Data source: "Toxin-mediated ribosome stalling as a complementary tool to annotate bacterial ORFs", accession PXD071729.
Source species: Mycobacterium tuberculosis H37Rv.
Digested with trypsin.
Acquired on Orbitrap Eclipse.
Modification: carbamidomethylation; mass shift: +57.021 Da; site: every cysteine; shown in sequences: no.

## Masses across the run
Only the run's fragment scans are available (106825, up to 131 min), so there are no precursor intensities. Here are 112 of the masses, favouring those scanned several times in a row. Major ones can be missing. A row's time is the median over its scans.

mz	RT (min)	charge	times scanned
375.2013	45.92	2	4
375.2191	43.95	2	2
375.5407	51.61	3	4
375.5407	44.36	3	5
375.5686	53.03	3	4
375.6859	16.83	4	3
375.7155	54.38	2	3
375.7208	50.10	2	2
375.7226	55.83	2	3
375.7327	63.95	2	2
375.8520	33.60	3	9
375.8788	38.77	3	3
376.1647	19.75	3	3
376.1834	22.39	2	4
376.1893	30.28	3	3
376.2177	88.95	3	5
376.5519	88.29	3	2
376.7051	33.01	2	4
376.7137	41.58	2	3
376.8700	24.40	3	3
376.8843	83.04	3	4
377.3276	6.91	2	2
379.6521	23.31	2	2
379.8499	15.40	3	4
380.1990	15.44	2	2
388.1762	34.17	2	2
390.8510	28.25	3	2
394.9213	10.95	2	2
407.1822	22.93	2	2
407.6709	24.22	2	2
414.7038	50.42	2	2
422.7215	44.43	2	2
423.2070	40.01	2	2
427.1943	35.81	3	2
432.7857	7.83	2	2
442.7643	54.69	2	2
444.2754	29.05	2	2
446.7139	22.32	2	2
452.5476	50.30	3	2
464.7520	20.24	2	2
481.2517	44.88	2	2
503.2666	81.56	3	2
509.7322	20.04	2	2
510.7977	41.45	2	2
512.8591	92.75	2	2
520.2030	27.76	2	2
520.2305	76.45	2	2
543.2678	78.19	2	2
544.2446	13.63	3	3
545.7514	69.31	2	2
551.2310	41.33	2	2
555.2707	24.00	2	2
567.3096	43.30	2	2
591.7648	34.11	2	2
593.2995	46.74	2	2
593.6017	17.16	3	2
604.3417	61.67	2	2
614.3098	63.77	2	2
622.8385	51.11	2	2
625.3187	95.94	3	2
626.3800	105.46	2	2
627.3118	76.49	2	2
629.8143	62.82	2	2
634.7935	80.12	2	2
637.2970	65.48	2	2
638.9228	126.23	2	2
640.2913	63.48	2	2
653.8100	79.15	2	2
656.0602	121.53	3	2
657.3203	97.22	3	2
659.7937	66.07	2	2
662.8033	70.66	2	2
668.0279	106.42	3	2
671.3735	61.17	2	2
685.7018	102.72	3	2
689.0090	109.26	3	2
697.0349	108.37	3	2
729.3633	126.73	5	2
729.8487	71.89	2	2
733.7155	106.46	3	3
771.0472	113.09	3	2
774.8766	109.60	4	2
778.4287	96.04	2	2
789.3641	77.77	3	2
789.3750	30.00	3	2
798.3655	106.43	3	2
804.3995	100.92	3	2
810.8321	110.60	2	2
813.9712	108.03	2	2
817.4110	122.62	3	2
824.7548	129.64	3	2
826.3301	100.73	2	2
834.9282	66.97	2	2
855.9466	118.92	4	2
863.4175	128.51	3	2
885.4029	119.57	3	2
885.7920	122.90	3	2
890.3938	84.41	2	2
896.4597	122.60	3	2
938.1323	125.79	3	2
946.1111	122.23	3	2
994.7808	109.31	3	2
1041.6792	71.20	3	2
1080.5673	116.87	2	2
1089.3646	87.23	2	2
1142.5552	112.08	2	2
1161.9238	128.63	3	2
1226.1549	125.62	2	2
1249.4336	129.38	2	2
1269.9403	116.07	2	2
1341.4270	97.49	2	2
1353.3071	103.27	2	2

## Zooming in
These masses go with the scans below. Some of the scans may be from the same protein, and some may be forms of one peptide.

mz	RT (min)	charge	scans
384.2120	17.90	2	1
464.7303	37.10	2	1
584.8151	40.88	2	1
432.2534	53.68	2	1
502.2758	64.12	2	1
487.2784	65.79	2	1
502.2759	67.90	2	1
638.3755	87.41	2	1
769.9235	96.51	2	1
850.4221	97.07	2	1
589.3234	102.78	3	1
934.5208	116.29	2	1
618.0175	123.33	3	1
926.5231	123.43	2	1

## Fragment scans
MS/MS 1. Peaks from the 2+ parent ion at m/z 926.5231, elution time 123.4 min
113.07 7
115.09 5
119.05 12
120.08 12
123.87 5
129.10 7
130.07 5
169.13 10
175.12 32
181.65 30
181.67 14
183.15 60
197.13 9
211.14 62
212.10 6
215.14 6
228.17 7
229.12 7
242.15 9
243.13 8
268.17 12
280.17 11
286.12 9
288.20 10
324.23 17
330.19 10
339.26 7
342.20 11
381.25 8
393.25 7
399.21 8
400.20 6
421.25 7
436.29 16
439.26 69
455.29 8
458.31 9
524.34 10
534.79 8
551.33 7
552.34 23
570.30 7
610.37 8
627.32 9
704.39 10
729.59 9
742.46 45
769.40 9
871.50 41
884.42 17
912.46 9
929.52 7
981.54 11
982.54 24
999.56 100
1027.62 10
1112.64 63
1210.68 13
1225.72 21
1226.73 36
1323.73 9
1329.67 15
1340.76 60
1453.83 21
Top candidate: GMPLLDLIQEGNLGLIR
Confidence: 99%
Also possible: -
Interpreted peaks:
113.07 7 n/a
115.09 5 n/a
119.05 12 n/a
120.08 12 n/a
123.87 5 n/a
129.10 7 n/a
130.07 5 n/a
169.13 10 n/a
175.12 32 y_1
181.65 30 n/a
181.67 14 n/a
183.15 60 int. PL-CO
197.13 9 n/a
211.14 62 int. PL
212.10 6 n/a
215.14 6 n/a
228.17 7 n/a
229.12 7 int. LD
242.15 9 int. IQ
243.13 8 n/a
268.17 12 n/a
280.17 11 n/a
286.12 9 b_3
288.20 10 y_2
324.23 17 int. PLL
330.19 10 n/a
339.26 7 n/a
342.20 11 int. LLD
381.25 8 n/a
393.25 7 n/a
399.21 8 b_4
400.20 6 n/a
421.25 7 n/a
436.29 16 n/a
439.26 69 int. PLLD
455.29 8 int. LLDL
458.31 9 y_4
524.34 10 n/a
534.79 8 n/a
551.33 7 n/a
552.34 23 int. PLLDL
570.30 7 n/a
610.37 8 n/a
627.32 9 b_6
704.39 10 n/a
729.59 9 n/a
742.46 45 y_7
769.40 9 n/a
871.50 41 y_8
884.42 17 n/a
912.46 9 n/a
929.52 7 n/a
981.54 11 b_9
982.54 24 y_9-NH3
999.56 100 y_9
1027.62 10 n/a
1112.64 63 y_10
1210.68 13 n/a
1225.72 21 y_11
1226.73 36 n/a
1323.73 9 y_12-NH3
1329.67 15 n/a
1340.76 60 y_12
1453.83 21 y_13

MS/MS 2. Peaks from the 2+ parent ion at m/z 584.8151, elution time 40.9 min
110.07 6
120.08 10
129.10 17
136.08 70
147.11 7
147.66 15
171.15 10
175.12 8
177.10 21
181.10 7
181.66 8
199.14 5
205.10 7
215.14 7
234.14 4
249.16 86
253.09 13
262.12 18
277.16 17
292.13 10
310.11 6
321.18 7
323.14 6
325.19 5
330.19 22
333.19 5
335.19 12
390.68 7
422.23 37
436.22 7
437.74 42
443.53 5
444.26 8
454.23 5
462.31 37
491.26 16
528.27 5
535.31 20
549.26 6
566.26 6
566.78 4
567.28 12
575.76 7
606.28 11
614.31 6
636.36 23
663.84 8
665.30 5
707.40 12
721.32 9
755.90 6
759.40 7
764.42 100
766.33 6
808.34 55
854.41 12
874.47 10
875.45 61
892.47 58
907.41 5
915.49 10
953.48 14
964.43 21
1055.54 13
Top candidate: LYQGATISSTK
Confidence: 99%
Also possible: -
Interpreted peaks:
110.07 6 n/a
120.08 10 n/a
129.10 17 y_1-H2O
136.08 70 imm Y
147.11 7 y_1
147.66 15 n/a
171.15 10 n/a
175.12 8 n/a
177.10 21 n/a
181.10 7 n/a
181.66 8 n/a
199.14 5 n/a
205.10 7 n/a
215.14 7 int. TI
234.14 4 n/a
249.16 86 a_2
253.09 13 n/a
262.12 18 n/a
277.16 17 b_2
292.13 10 int. YQ
310.11 6 n/a
321.18 7 n/a
323.14 6 n/a
325.19 5 n/a
330.19 22 n/a
333.19 5 n/a
335.19 12 y_3
390.68 7 n/a
422.23 37 y_4
436.22 7 n/a
437.74 42 y_9-H2O++
443.53 5 n/a
444.26 8 n/a
454.23 5 n/a
462.31 37 n/a
491.26 16 n/a
528.27 5 y_10++
535.31 20 y_5
549.26 6 n/a
566.26 6 n/a
566.78 4 n/a
567.28 12 n/a
575.76 7 n/a
606.28 11 n/a
614.31 6 n/a
636.36 23 y_6
663.84 8 n/a
665.30 5 n/a
707.40 12 y_7
721.32 9 n/a
755.90 6 n/a
759.40 7 n/a
764.42 100 y_8
766.33 6 n/a
808.34 55 n/a
854.41 12 n/a
874.47 10 y_9-H2O
875.45 61 y_9-NH3
892.47 58 y_9
907.41 5 n/a
915.49 10 n/a
953.48 14 n/a
964.43 21 n/a
1055.54 13 y_10

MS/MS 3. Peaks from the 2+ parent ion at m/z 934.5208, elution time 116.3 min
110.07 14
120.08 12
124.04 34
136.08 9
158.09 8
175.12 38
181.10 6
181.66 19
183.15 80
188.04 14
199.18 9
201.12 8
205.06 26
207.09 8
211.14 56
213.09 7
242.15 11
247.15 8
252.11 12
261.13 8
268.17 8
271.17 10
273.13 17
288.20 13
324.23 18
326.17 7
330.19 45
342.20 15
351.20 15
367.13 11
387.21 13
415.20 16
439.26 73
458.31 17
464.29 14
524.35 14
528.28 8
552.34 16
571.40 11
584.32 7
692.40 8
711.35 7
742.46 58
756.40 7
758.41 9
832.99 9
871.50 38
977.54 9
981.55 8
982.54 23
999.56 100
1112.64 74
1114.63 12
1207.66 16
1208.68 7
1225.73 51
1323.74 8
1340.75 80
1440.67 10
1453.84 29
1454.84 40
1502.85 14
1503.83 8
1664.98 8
Relative to scan 1, the neutral mass is about 16.00 Da heavier. The peaks in common include scan 1's y_4, y_7, y_8, y_9, y_10, y_11, y_12 and y_13. Moved by the same mass: scan 1's b_4 to 415.20.
Top candidate: GM[Oxidation]PLLDLIQEGNLGLIR
Confidence: 99%
Also possible: -
Interpreted peaks:
110.07 14 n/a
120.08 12 n/a
124.04 34 n/a
136.08 9 n/a
158.09 8 y_1-NH3
175.12 38 y_1
181.10 6 n/a
181.66 19 n/a
183.15 80 int. PL-CO
188.04 14 n/a
199.18 9 n/a
201.12 8 n/a
205.06 26 b_2
207.09 8 n/a
211.14 56 int. PL
213.09 7 n/a
242.15 11 int. IQ
247.15 8 n/a
252.11 12 n/a
261.13 8 n/a
268.17 8 n/a
271.17 10 y_2-NH3
273.13 17 n/a
288.20 13 y_2
324.23 18 int. PLL
326.17 7 n/a
330.19 45 n/a
342.20 15 int. LLD
351.20 15 b_4-CH4SO
367.13 11 n/a
387.21 13 a_4
415.20 16 b_4
439.26 73 int. PLLD
458.31 17 y_4
464.29 14 b_5-CH4SO
524.35 14 n/a
528.28 8 b_5
552.34 16 int. PLLDL
571.40 11 y_5
584.32 7 n/a
692.40 8 n/a
711.35 7 n/a
742.46 58 y_7
756.40 7 b_7
758.41 9 n/a
832.99 9 n/a
871.50 38 y_8
977.54 9 n/a
981.55 8 y_9-H2O
982.54 23 y_9-NH3
999.56 100 y_9
1112.64 74 y_10
1114.63 12 n/a
1207.66 16 n/a
1208.68 7 n/a
1225.73 51 y_11
1323.74 8 y_12-NH3
1340.75 80 y_12
1440.67 10 n/a
1453.84 29 y_13
1454.84 40 y_13 M+1
1502.85 14 n/a
1503.83 8 n/a
1664.98 8 n/a

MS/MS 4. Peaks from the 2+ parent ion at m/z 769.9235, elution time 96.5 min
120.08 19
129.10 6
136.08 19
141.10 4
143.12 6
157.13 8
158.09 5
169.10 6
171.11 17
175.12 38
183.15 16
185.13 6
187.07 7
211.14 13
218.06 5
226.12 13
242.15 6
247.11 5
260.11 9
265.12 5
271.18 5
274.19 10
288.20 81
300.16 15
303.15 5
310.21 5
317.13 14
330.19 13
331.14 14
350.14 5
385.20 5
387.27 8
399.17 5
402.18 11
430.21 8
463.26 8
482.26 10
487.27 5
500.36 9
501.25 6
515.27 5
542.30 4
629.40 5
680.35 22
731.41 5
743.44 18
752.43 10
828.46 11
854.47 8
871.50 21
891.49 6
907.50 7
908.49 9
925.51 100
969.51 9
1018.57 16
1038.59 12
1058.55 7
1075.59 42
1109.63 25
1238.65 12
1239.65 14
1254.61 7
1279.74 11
Top candidate: VCGIALPPGLVEASR
Confidence: 99%
Also possible: -
Interpreted peaks:
120.08 19 n/a
129.10 6 n/a
136.08 19 n/a
141.10 4 n/a
143.12 6 n/a
157.13 8 n/a
158.09 5 y_1-NH3
169.10 6 n/a
171.11 17 n/a
175.12 38 y_1
183.15 16 n/a
185.13 6 n/a
187.07 7 n/a
211.14 13 n/a
218.06 5 n/a
226.12 13 n/a
242.15 6 int. GIA
247.11 5 n/a
260.11 9 b_2
265.12 5 n/a
271.18 5 n/a
274.19 10 n/a
288.20 81 n/a
300.16 15 int. VEA
303.15 5 n/a
310.21 5 n/a
317.13 14 b_3
330.19 13 n/a
331.14 14 int. CGI
350.14 5 n/a
385.20 5 n/a
387.27 8 n/a
399.17 5 n/a
402.18 11 int. CGIA
430.21 8 b_4
463.26 8 y_9++
482.26 10 n/a
487.27 5 n/a
500.36 9 n/a
501.25 6 b_5
515.27 5 n/a
542.30 4 n/a
629.40 5 n/a
680.35 22 n/a
731.41 5 y_7
743.44 18 n/a
752.43 10 n/a
828.46 11 y_8
854.47 8 n/a
871.50 21 n/a
891.49 6 n/a
907.50 7 y_9-H2O
908.49 9 y_9-NH3
925.51 100 y_9
969.51 9 n/a
1018.57 16 n/a
1038.59 12 y_10
1058.55 7 n/a
1075.59 42 n/a
1109.63 25 y_11
1238.65 12 n/a
1239.65 14 n/a
1254.61 7 n/a
1279.74 11 y_13

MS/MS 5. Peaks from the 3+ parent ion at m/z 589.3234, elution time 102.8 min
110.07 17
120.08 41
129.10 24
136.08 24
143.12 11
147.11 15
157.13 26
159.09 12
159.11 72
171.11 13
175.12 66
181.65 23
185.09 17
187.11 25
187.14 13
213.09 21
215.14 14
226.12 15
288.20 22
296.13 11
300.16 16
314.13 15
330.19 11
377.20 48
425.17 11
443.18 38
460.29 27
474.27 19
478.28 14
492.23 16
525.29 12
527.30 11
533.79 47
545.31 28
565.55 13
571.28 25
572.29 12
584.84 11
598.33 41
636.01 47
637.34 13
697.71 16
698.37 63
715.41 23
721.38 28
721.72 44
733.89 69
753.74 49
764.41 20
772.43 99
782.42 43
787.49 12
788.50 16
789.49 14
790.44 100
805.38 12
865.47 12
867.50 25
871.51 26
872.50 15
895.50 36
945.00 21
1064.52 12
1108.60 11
Top candidate: SVLATLDEREHQVIR
Confidence: 90%
Also possible: -
Interpreted peaks:
110.07 17 imm H
120.08 41 n/a
129.10 24 n/a
136.08 24 n/a
143.12 11 n/a
147.11 15 n/a
157.13 26 n/a
159.09 12 n/a
159.11 72 a_2
171.11 13 n/a
175.12 66 y_1
181.65 23 n/a
185.09 17 n/a
187.11 25 b_2
187.14 13 n/a
213.09 21 n/a
215.14 14 n/a
226.12 15 n/a
288.20 22 y_2
296.13 11 n/a
300.16 16 n/a
314.13 15 n/a
330.19 11 n/a
377.20 48 n/a
425.17 11 n/a
443.18 38 n/a
460.29 27 n/a
474.27 19 n/a
478.28 14 int. HQVI
492.23 16 n/a
525.29 12 n/a
527.30 11 n/a
533.79 47 y_8++
545.31 28 n/a
565.55 13 n/a
571.28 25 n/a
572.29 12 n/a
584.84 11 n/a
598.33 41 n/a
636.01 47 n/a
637.34 13 n/a
697.71 16 n/a
698.37 63 y_11++
715.41 23 n/a
721.38 28 n/a
721.72 44 n/a
733.89 69 y_12++
753.74 49 n/a
764.41 20 y_6-NH3
772.43 99 n/a
782.42 43 n/a
787.49 12 n/a
788.50 16 n/a
789.49 14 n/a
790.44 100 y_13++
805.38 12 n/a
865.47 12 n/a
867.50 25 n/a
871.51 26 n/a
872.50 15 n/a
895.50 36 n/a
945.00 21 n/a
1064.52 12 n/a
1108.60 11 n/a
Apparently also in the isolation window: GRDVVAPSLVGGLAGEIR, charge 3, m/z 589.34; its peaks: y_4 474.27, b_5 527.30, y_5 545.31, b_6 598.33, y_7 715.41, y_8 772.43, b_8 782.42, b_9 895.50

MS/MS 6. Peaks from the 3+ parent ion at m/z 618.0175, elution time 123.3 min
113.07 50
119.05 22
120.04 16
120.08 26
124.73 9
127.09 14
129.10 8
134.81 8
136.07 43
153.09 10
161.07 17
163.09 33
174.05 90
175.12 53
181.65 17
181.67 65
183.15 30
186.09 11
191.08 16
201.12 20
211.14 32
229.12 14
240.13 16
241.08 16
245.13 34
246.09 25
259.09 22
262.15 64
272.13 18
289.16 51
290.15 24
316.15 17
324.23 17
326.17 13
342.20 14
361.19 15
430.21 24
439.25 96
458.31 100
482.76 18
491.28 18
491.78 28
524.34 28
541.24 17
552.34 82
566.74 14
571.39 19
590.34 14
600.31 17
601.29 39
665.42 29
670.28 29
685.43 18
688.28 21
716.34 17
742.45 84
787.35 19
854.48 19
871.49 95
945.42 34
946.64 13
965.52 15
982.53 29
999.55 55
Same neutral mass as scan 1, at another charge and at about the same time. Recurring here: that scan's y_1, y_4, y_7, y_8 and y_9.
Top candidate: GMPLLDLIQEGNLGLIR
Confidence: 90%
Also possible: -
Interpreted peaks:
113.07 50 n/a
119.05 22 n/a
120.04 16 n/a
120.08 26 n/a
124.73 9 n/a
127.09 14 n/a
129.10 8 n/a
134.81 8 n/a
136.07 43 n/a
153.09 10 n/a
161.07 17 a_2
163.09 33 n/a
174.05 90 n/a
175.12 53 y_1
181.65 17 n/a
181.67 65 n/a
183.15 30 n/a
186.09 11 n/a
191.08 16 n/a
201.12 20 n/a
211.14 32 n/a
229.12 14 n/a
240.13 16 n/a
241.08 16 n/a
245.13 34 n/a
246.09 25 n/a
259.09 22 n/a
262.15 64 n/a
272.13 18 n/a
289.16 51 n/a
290.15 24 n/a
316.15 17 n/a
324.23 17 int. PLL
326.17 13 n/a
342.20 14 int. LLD
361.19 15 n/a
430.21 24 n/a
439.25 96 int. PLLD
458.31 100 y_4
482.76 18 n/a
491.28 18 y_9-H2O++
491.78 28 y_9-NH3++
524.34 28 n/a
541.24 17 n/a
552.34 82 int. PLLDL
566.74 14 n/a
571.39 19 y_5
590.34 14 n/a
600.31 17 n/a
601.29 39 n/a
665.42 29 int. PLLDLI
670.28 29 n/a
685.43 18 y_6
688.28 21 n/a
716.34 17 n/a
742.45 84 y_7
787.35 19 n/a
854.48 19 y_8-NH3
871.49 95 y_8
945.42 34 n/a
946.64 13 n/a
965.52 15 n/a
982.53 29 y_9-NH3
999.55 55 y_9

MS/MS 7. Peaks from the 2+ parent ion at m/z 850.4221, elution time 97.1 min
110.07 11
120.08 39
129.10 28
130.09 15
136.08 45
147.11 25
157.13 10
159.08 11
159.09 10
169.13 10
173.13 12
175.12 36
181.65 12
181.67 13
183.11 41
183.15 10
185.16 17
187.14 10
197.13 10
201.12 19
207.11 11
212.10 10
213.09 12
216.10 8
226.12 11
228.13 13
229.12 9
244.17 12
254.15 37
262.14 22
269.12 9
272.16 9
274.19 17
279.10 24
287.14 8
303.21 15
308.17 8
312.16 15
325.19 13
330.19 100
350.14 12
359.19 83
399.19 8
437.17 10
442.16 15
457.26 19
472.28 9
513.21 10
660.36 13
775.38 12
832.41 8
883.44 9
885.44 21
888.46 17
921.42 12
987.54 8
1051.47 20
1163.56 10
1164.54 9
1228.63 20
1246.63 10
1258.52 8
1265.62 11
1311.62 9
Top candidate: ISAYDYVLDSTIPDK
Confidence: 99%
Also possible: -
Interpreted peaks:
110.07 11 n/a
120.08 39 n/a
129.10 28 y_1-H2O
130.09 15 y_1-NH3
136.08 45 imm Y
147.11 25 y_1
157.13 10 n/a
159.08 11 n/a
159.09 10 n/a
169.13 10 n/a
173.13 12 a_2
175.12 36 n/a
181.65 12 n/a
181.67 13 n/a
183.11 41 b_2-H2O
183.15 10 n/a
185.16 17 n/a
187.14 10 n/a
197.13 10 n/a
201.12 19 b_2
207.11 11 n/a
212.10 10 n/a
213.09 12 n/a
216.10 8 n/a
226.12 11 n/a
228.13 13 n/a
229.12 9 n/a
244.17 12 a_3
254.15 37 b_3-H2O
262.14 22 y_2
269.12 9 n/a
272.16 9 b_3
274.19 17 n/a
279.10 24 n/a
287.14 8 n/a
303.21 15 n/a
308.17 8 n/a
312.16 15 n/a
325.19 13 n/a
330.19 100 n/a
350.14 12 int. AYD
359.19 83 y_3
399.19 8 n/a
437.17 10 n/a
442.16 15 int. YDY
457.26 19 n/a
472.28 9 y_4
513.21 10 n/a
660.36 13 y_6
775.38 12 y_7
832.41 8 n/a
883.44 9 n/a
885.44 21 n/a
888.46 17 y_8
921.42 12 n/a
987.54 8 y_9
1051.47 20 n/a
1163.56 10 n/a
1164.54 9 n/a
1228.63 20 n/a
1246.63 10 n/a
1258.52 8 n/a
1265.62 11 y_11
1311.62 9 n/a

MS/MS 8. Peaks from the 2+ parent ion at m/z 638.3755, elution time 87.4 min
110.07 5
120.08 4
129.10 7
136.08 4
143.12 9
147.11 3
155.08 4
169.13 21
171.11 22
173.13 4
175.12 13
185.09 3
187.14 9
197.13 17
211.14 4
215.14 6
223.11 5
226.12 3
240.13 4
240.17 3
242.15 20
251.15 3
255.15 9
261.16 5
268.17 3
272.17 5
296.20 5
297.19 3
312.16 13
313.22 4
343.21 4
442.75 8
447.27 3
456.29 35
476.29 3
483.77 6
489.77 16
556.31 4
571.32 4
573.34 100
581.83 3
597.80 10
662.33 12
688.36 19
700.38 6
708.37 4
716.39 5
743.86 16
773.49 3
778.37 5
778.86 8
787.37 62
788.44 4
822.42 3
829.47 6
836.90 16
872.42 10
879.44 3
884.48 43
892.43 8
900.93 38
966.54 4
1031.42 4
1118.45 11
Top candidate: LPVHLVEQVNK
Confidence: 90%
Also possible: -
Interpreted peaks:
110.07 5 imm H
120.08 4 n/a
129.10 7 y_1-H2O
136.08 4 n/a
143.12 9 n/a
147.11 3 y_1
155.08 4 n/a
169.13 21 n/a
171.11 22 n/a
173.13 4 n/a
175.12 13 n/a
185.09 3 n/a
187.14 9 n/a
197.13 17 n/a
211.14 4 b_2
215.14 6 n/a
223.11 5 n/a
226.12 3 n/a
240.13 4 n/a
240.17 3 n/a
242.15 20 n/a
251.15 3 n/a
255.15 9 n/a
261.16 5 y_2
268.17 3 n/a
272.17 5 n/a
296.20 5 n/a
297.19 3 n/a
312.16 13 n/a
313.22 4 n/a
343.21 4 n/a
442.75 8 n/a
447.27 3 b_4
456.29 35 n/a
476.29 3 n/a
483.77 6 y_8++
489.77 16 n/a
556.31 4 n/a
571.32 4 n/a
573.34 100 n/a
581.83 3 y_10++
597.80 10 n/a
662.33 12 n/a
688.36 19 n/a
700.38 6 n/a
708.37 4 n/a
716.39 5 y_6
743.86 16 n/a
773.49 3 n/a
778.37 5 n/a
778.86 8 n/a
787.37 62 n/a
788.44 4 n/a
822.42 3 n/a
829.47 6 y_7
836.90 16 n/a
872.42 10 n/a
879.44 3 n/a
884.48 43 n/a
892.43 8 n/a
900.93 38 n/a
966.54 4 y_8
1031.42 4 n/a
1118.45 11 n/a

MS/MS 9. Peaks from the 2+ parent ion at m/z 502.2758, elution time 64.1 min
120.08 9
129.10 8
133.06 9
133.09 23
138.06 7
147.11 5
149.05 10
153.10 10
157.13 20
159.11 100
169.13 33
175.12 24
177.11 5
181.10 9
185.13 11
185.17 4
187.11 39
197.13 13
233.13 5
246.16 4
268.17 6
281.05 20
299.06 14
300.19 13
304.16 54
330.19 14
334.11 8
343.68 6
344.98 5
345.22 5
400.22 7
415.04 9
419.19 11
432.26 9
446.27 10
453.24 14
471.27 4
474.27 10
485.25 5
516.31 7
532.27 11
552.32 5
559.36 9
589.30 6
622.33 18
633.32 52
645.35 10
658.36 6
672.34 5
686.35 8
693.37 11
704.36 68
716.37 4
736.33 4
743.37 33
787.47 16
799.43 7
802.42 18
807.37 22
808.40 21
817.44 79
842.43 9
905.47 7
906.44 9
Top candidate: SVLATLDER
Confidence: 99%
Also possible: -
Interpreted peaks:
120.08 9 n/a
129.10 8 n/a
133.06 9 n/a
133.09 23 n/a
138.06 7 n/a
147.11 5 n/a
149.05 10 n/a
153.10 10 n/a
157.13 20 int. LA-CO
159.11 100 a_2
169.13 33 n/a
175.12 24 y_1
177.11 5 n/a
181.10 9 n/a
185.13 11 int. LA
185.17 4 n/a
187.11 39 b_2
197.13 13 n/a
233.13 5 n/a
246.16 4 n/a
268.17 6 n/a
281.05 20 n/a
299.06 14 n/a
300.19 13 b_3
304.16 54 y_2
330.19 14 n/a
334.11 8 n/a
343.68 6 y_6-H2O++
344.98 5 n/a
345.22 5 n/a
400.22 7 y_7-H2O++
415.04 9 n/a
419.19 11 y_3
432.26 9 n/a
446.27 10 n/a
453.24 14 n/a
471.27 4 n/a
474.27 10 n/a
485.25 5 n/a
516.31 7 n/a
532.27 11 y_4
552.32 5 n/a
559.36 9 n/a
589.30 6 n/a
622.33 18 n/a
633.32 52 y_5
645.35 10 n/a
658.36 6 n/a
672.34 5 n/a
686.35 8 y_6-H2O
693.37 11 n/a
704.36 68 y_6
716.37 4 n/a
736.33 4 n/a
743.37 33 n/a
787.47 16 n/a
799.43 7 y_7-H2O
802.42 18 n/a
807.37 22 n/a
808.40 21 n/a
817.44 79 y_7
842.43 9 n/a
905.47 7 n/a
906.44 9 n/a

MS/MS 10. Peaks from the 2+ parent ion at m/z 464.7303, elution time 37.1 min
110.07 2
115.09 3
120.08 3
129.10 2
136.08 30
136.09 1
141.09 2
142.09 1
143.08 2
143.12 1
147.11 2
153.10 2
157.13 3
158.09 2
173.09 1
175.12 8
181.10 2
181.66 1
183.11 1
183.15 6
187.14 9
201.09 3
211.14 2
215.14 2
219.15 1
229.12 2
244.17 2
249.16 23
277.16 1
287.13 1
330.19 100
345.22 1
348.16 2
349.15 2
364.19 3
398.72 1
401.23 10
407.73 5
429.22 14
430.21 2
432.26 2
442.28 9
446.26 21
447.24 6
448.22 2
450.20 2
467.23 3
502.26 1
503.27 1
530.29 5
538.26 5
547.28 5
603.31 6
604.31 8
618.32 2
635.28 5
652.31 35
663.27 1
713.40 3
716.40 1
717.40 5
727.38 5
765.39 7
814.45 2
Top candidate: YINAYER
Confidence: 99%
Also possible: -
Interpreted peaks:
110.07 2 n/a
115.09 3 n/a
120.08 3 n/a
129.10 2 n/a
136.08 30 imm Y
136.09 1 n/a
141.09 2 n/a
142.09 1 n/a
143.08 2 n/a
143.12 1 n/a
147.11 2 n/a
153.10 2 n/a
157.13 3 n/a
158.09 2 y_1-NH3
173.09 1 n/a
175.12 8 y_1
181.10 2 n/a
181.66 1 n/a
183.11 1 n/a
183.15 6 n/a
187.14 9 n/a
201.09 3 n/a
211.14 2 n/a
215.14 2 n/a
219.15 1 n/a
229.12 2 n/a
244.17 2 n/a
249.16 23 a_2
277.16 1 b_2
287.13 1 y_2-NH3
330.19 100 n/a
345.22 1 n/a
348.16 2 n/a
349.15 2 int. NAY
364.19 3 n/a
398.72 1 n/a
401.23 10 n/a
407.73 5 n/a
429.22 14 n/a
430.21 2 n/a
432.26 2 n/a
442.28 9 n/a
446.26 21 n/a
447.24 6 n/a
448.22 2 n/a
450.20 2 y_3-NH3
467.23 3 y_3
502.26 1 n/a
503.27 1 n/a
530.29 5 n/a
538.26 5 y_4
547.28 5 n/a
603.31 6 n/a
604.31 8 n/a
618.32 2 n/a
635.28 5 y_5-NH3
652.31 35 y_5
663.27 1 n/a
713.40 3 n/a
716.40 1 n/a
717.40 5 n/a
727.38 5 n/a
765.39 7 y_6
814.45 2 n/a

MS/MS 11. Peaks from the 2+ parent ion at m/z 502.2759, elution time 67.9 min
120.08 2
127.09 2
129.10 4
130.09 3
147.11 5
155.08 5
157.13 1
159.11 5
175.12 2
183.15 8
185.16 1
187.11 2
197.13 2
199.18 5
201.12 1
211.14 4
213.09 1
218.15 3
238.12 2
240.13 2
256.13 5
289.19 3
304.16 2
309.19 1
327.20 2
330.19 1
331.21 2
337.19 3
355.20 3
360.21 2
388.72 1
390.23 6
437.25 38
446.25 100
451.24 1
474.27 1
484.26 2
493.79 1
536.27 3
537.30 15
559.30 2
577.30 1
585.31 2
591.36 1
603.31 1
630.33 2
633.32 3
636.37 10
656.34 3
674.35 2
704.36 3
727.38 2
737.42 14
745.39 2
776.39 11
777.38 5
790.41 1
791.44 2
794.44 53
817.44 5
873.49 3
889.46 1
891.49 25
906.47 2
The same precursor as scan 9, but 4 min later. Recurring here: that scan's b_2, y_1, y_2, y_5, y_6 and y_7.
Top candidate: SVLATLDER
Confidence: 90%
Also possible: -
Interpreted peaks:
120.08 2 n/a
127.09 2 n/a
129.10 4 n/a
130.09 3 n/a
147.11 5 n/a
155.08 5 n/a
157.13 1 n/a
159.11 5 a_2
175.12 2 y_1
183.15 8 n/a
185.16 1 n/a
187.11 2 b_2
197.13 2 n/a
199.18 5 n/a
201.12 1 n/a
211.14 4 n/a
213.09 1 n/a
218.15 3 n/a
238.12 2 n/a
240.13 2 n/a
256.13 5 n/a
289.19 3 n/a
304.16 2 y_2
309.19 1 n/a
327.20 2 n/a
330.19 1 n/a
331.21 2 n/a
337.19 3 n/a
355.20 3 n/a
360.21 2 n/a
388.72 1 n/a
390.23 6 n/a
437.25 38 n/a
446.25 100 n/a
451.24 1 n/a
474.27 1 n/a
484.26 2 n/a
493.79 1 n/a
536.27 3 n/a
537.30 15 n/a
559.30 2 n/a
577.30 1 n/a
585.31 2 n/a
591.36 1 n/a
603.31 1 n/a
630.33 2 n/a
633.32 3 y_5
636.37 10 n/a
656.34 3 n/a
674.35 2 n/a
704.36 3 y_6
727.38 2 n/a
737.42 14 n/a
745.39 2 n/a
776.39 11 n/a
777.38 5 n/a
790.41 1 n/a
791.44 2 n/a
794.44 53 n/a
817.44 5 y_7
873.49 3 n/a
889.46 1 n/a
891.49 25 n/a
906.47 2 n/a
Apparently also in the isolation window: LPGTVFTAAK, charge 2, m/z 502.79; its peaks: y_1 147.11, b_2 211.14, y_2 218.15, y_3 289.19, y_4 390.23, y_5 537.30, y_6 636.37, y_7 737.42, y_8 794.44, y_9 891.49

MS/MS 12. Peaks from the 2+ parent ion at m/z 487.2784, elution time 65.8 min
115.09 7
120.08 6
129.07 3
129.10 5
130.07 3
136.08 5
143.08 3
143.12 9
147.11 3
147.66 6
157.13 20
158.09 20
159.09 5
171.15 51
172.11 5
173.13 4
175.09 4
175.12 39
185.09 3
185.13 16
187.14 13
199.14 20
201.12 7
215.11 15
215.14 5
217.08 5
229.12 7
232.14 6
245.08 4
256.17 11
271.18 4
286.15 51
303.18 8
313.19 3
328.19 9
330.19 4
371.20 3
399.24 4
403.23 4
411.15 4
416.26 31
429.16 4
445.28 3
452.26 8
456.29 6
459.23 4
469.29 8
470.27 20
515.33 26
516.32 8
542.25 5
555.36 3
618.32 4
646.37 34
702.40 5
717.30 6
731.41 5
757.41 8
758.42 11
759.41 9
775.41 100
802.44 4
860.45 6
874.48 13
Top candidate: VVEMVGALR
Confidence: 99%
Also possible: -
Interpreted peaks:
115.09 7 n/a
120.08 6 n/a
129.07 3 int. GA
129.10 5 n/a
130.07 3 n/a
136.08 5 n/a
143.08 3 n/a
143.12 9 n/a
147.11 3 n/a
147.66 6 n/a
157.13 20 int. AL-CO
158.09 20 y_1-NH3
159.09 5 n/a
171.15 51 a_2
172.11 5 n/a
173.13 4 n/a
175.09 4 n/a
175.12 39 y_1
185.09 3 n/a
185.13 16 int. AL
187.14 13 n/a
199.14 20 b_2
201.12 7 int. VE-CO
215.11 15 n/a
215.14 5 n/a
217.08 5 n/a
229.12 7 int. VE
232.14 6 n/a
245.08 4 n/a
256.17 11 n/a
271.18 4 y_2-NH3
286.15 51 n/a
303.18 8 n/a
313.19 3 n/a
328.19 9 b_3
330.19 4 n/a
371.20 3 n/a
399.24 4 y_4-NH3
403.23 4 n/a
411.15 4 n/a
416.26 31 y_4
429.16 4 n/a
445.28 3 n/a
452.26 8 n/a
456.29 6 n/a
459.23 4 b_4
469.29 8 n/a
470.27 20 n/a
515.33 26 y_5
516.32 8 n/a
542.25 5 n/a
555.36 3 n/a
618.32 4 n/a
646.37 34 y_6
702.40 5 n/a
717.30 6 n/a
731.41 5 n/a
757.41 8 y_7-H2O
758.42 11 n/a
759.41 9 n/a
775.41 100 y_7
802.44 4 n/a
860.45 6 n/a
874.48 13 y_8

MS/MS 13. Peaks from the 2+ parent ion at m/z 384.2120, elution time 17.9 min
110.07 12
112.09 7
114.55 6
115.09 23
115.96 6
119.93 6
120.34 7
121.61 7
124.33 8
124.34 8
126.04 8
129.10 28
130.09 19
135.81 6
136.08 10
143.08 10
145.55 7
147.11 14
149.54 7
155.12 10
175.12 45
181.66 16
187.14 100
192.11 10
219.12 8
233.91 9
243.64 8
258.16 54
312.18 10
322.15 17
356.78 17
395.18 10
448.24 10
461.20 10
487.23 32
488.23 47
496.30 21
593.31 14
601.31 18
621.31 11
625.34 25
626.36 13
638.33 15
Top candidate: AAELAHR
Confidence: 30%
Also possible: -
Interpreted peaks:
110.07 12 imm H
112.09 7 imm R-NH3
114.55 6 n/a
115.09 23 a_2
115.96 6 n/a
119.93 6 n/a
120.34 7 n/a
121.61 7 n/a
124.33 8 n/a
124.34 8 n/a
126.04 8 n/a
129.10 28 n/a
130.09 19 n/a
135.81 6 n/a
136.08 10 n/a
143.08 10 b_2
145.55 7 n/a
147.11 14 n/a
149.54 7 n/a
155.12 10 n/a
175.12 45 y_1
181.66 16 n/a
187.14 100 n/a
192.11 10 n/a
219.12 8 n/a
233.91 9 n/a
243.64 8 n/a
258.16 54 n/a
312.18 10 y_2
322.15 17 n/a
356.78 17 n/a
395.18 10 n/a
448.24 10 n/a
461.20 10 n/a
487.23 32 n/a
488.23 47 n/a
496.30 21 y_4
593.31 14 b_6
601.31 18 n/a
621.31 11 n/a
625.34 25 y_5
626.36 13 n/a
638.33 15 n/a

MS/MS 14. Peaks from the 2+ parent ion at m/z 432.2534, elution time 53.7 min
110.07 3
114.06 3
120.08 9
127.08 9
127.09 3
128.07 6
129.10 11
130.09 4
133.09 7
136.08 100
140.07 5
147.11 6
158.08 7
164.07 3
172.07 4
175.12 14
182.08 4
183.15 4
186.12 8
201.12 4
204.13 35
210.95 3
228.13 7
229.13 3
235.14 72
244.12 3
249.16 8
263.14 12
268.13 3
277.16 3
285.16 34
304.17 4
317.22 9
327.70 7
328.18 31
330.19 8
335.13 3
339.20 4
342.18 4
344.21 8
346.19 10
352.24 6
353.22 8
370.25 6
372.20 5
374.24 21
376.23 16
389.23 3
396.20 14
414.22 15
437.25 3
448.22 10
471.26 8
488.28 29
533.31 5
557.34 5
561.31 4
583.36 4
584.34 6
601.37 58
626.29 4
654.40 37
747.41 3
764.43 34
Top candidate: VYLNGIGK
Confidence: 99%
Also possible: -
Interpreted peaks:
110.07 3 n/a
114.06 3 n/a
120.08 9 n/a
127.08 9 n/a
127.09 3 n/a
128.07 6 n/a
129.10 11 y_1-H2O
130.09 4 y_1-NH3
133.09 7 n/a
136.08 100 imm Y
140.07 5 n/a
147.11 6 y_1
158.08 7 n/a
164.07 3 n/a
172.07 4 int. NG
175.12 14 n/a
182.08 4 n/a
183.15 4 n/a
186.12 8 y_2-H2O
201.12 4 n/a
204.13 35 y_2
210.95 3 n/a
228.13 7 int. LN
229.13 3 n/a
235.14 72 a_2
244.12 3 n/a
249.16 8 int. YL-CO
263.14 12 b_2
268.13 3 n/a
277.16 3 int. YL
285.16 34 int. LNG
304.17 4 n/a
317.22 9 y_3
327.70 7 n/a
328.18 31 n/a
330.19 8 n/a
335.13 3 n/a
339.20 4 n/a
342.18 4 int. NGIG
344.21 8 n/a
346.19 10 n/a
352.24 6 n/a
353.22 8 n/a
370.25 6 n/a
372.20 5 n/a
374.24 21 y_4
376.23 16 b_3
389.23 3 n/a
396.20 14 n/a
414.22 15 n/a
437.25 3 n/a
448.22 10 int. YLNG
471.26 8 y_5-NH3
488.28 29 y_5
533.31 5 n/a
557.34 5 n/a
561.31 4 n/a
583.36 4 n/a
584.34 6 y_6-NH3
601.37 58 y_6
626.29 4 n/a
654.40 37 n/a
747.41 3 y_7-NH3
764.43 34 y_7

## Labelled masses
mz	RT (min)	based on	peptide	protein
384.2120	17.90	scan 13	AAELAHR (only a guess)	Conserved protein of uncharacterized function. Member of Mycobacterium tuberculosis REP13E12 (A0A655ILH8) (or a close relative), if the peptide is right
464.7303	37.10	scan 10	YINAYER	purC
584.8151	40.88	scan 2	LYQGATISSTK	Rv2629
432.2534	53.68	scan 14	VYLNGIGK	sigB
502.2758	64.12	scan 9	SVLATLDER	sigB
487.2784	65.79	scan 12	VVEMVGALR	purC
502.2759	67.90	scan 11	SVLATLDER	sigB
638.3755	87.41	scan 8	LPVHLVEQVNK	sigB
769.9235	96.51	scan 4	VCGIALPPGLVEASR	purC
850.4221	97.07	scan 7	ISAYDYVLDSTIPDK	purC
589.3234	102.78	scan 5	SVLATLDEREHQVIR	sigB
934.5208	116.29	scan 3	GM[Oxidation]PLLDLIQEGNLGLIR	sigB
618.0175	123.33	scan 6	GMPLLDLIQEGNLGLIR	sigB
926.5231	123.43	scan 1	GMPLLDLIQEGNLGLIR	sigB

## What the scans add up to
- Scans 1, 3, 5, 6, 8, 9, 11 and 14: 5 peptides of RNA polymerase sigma factor SigB (sigB, P9WGI5). These scans cover residues 29-36, 109-125, 163-173 and 257-271 of its 323 residues.
- Scans 4, 7, 10 and 12: 4 peptides of Phosphoribosylaminoimidazole-succinocarboxamide synthase (purC, P9WHN1). These scans cover residues 35-49, 120-134, 160-168 and 277-283 of its 297 residues.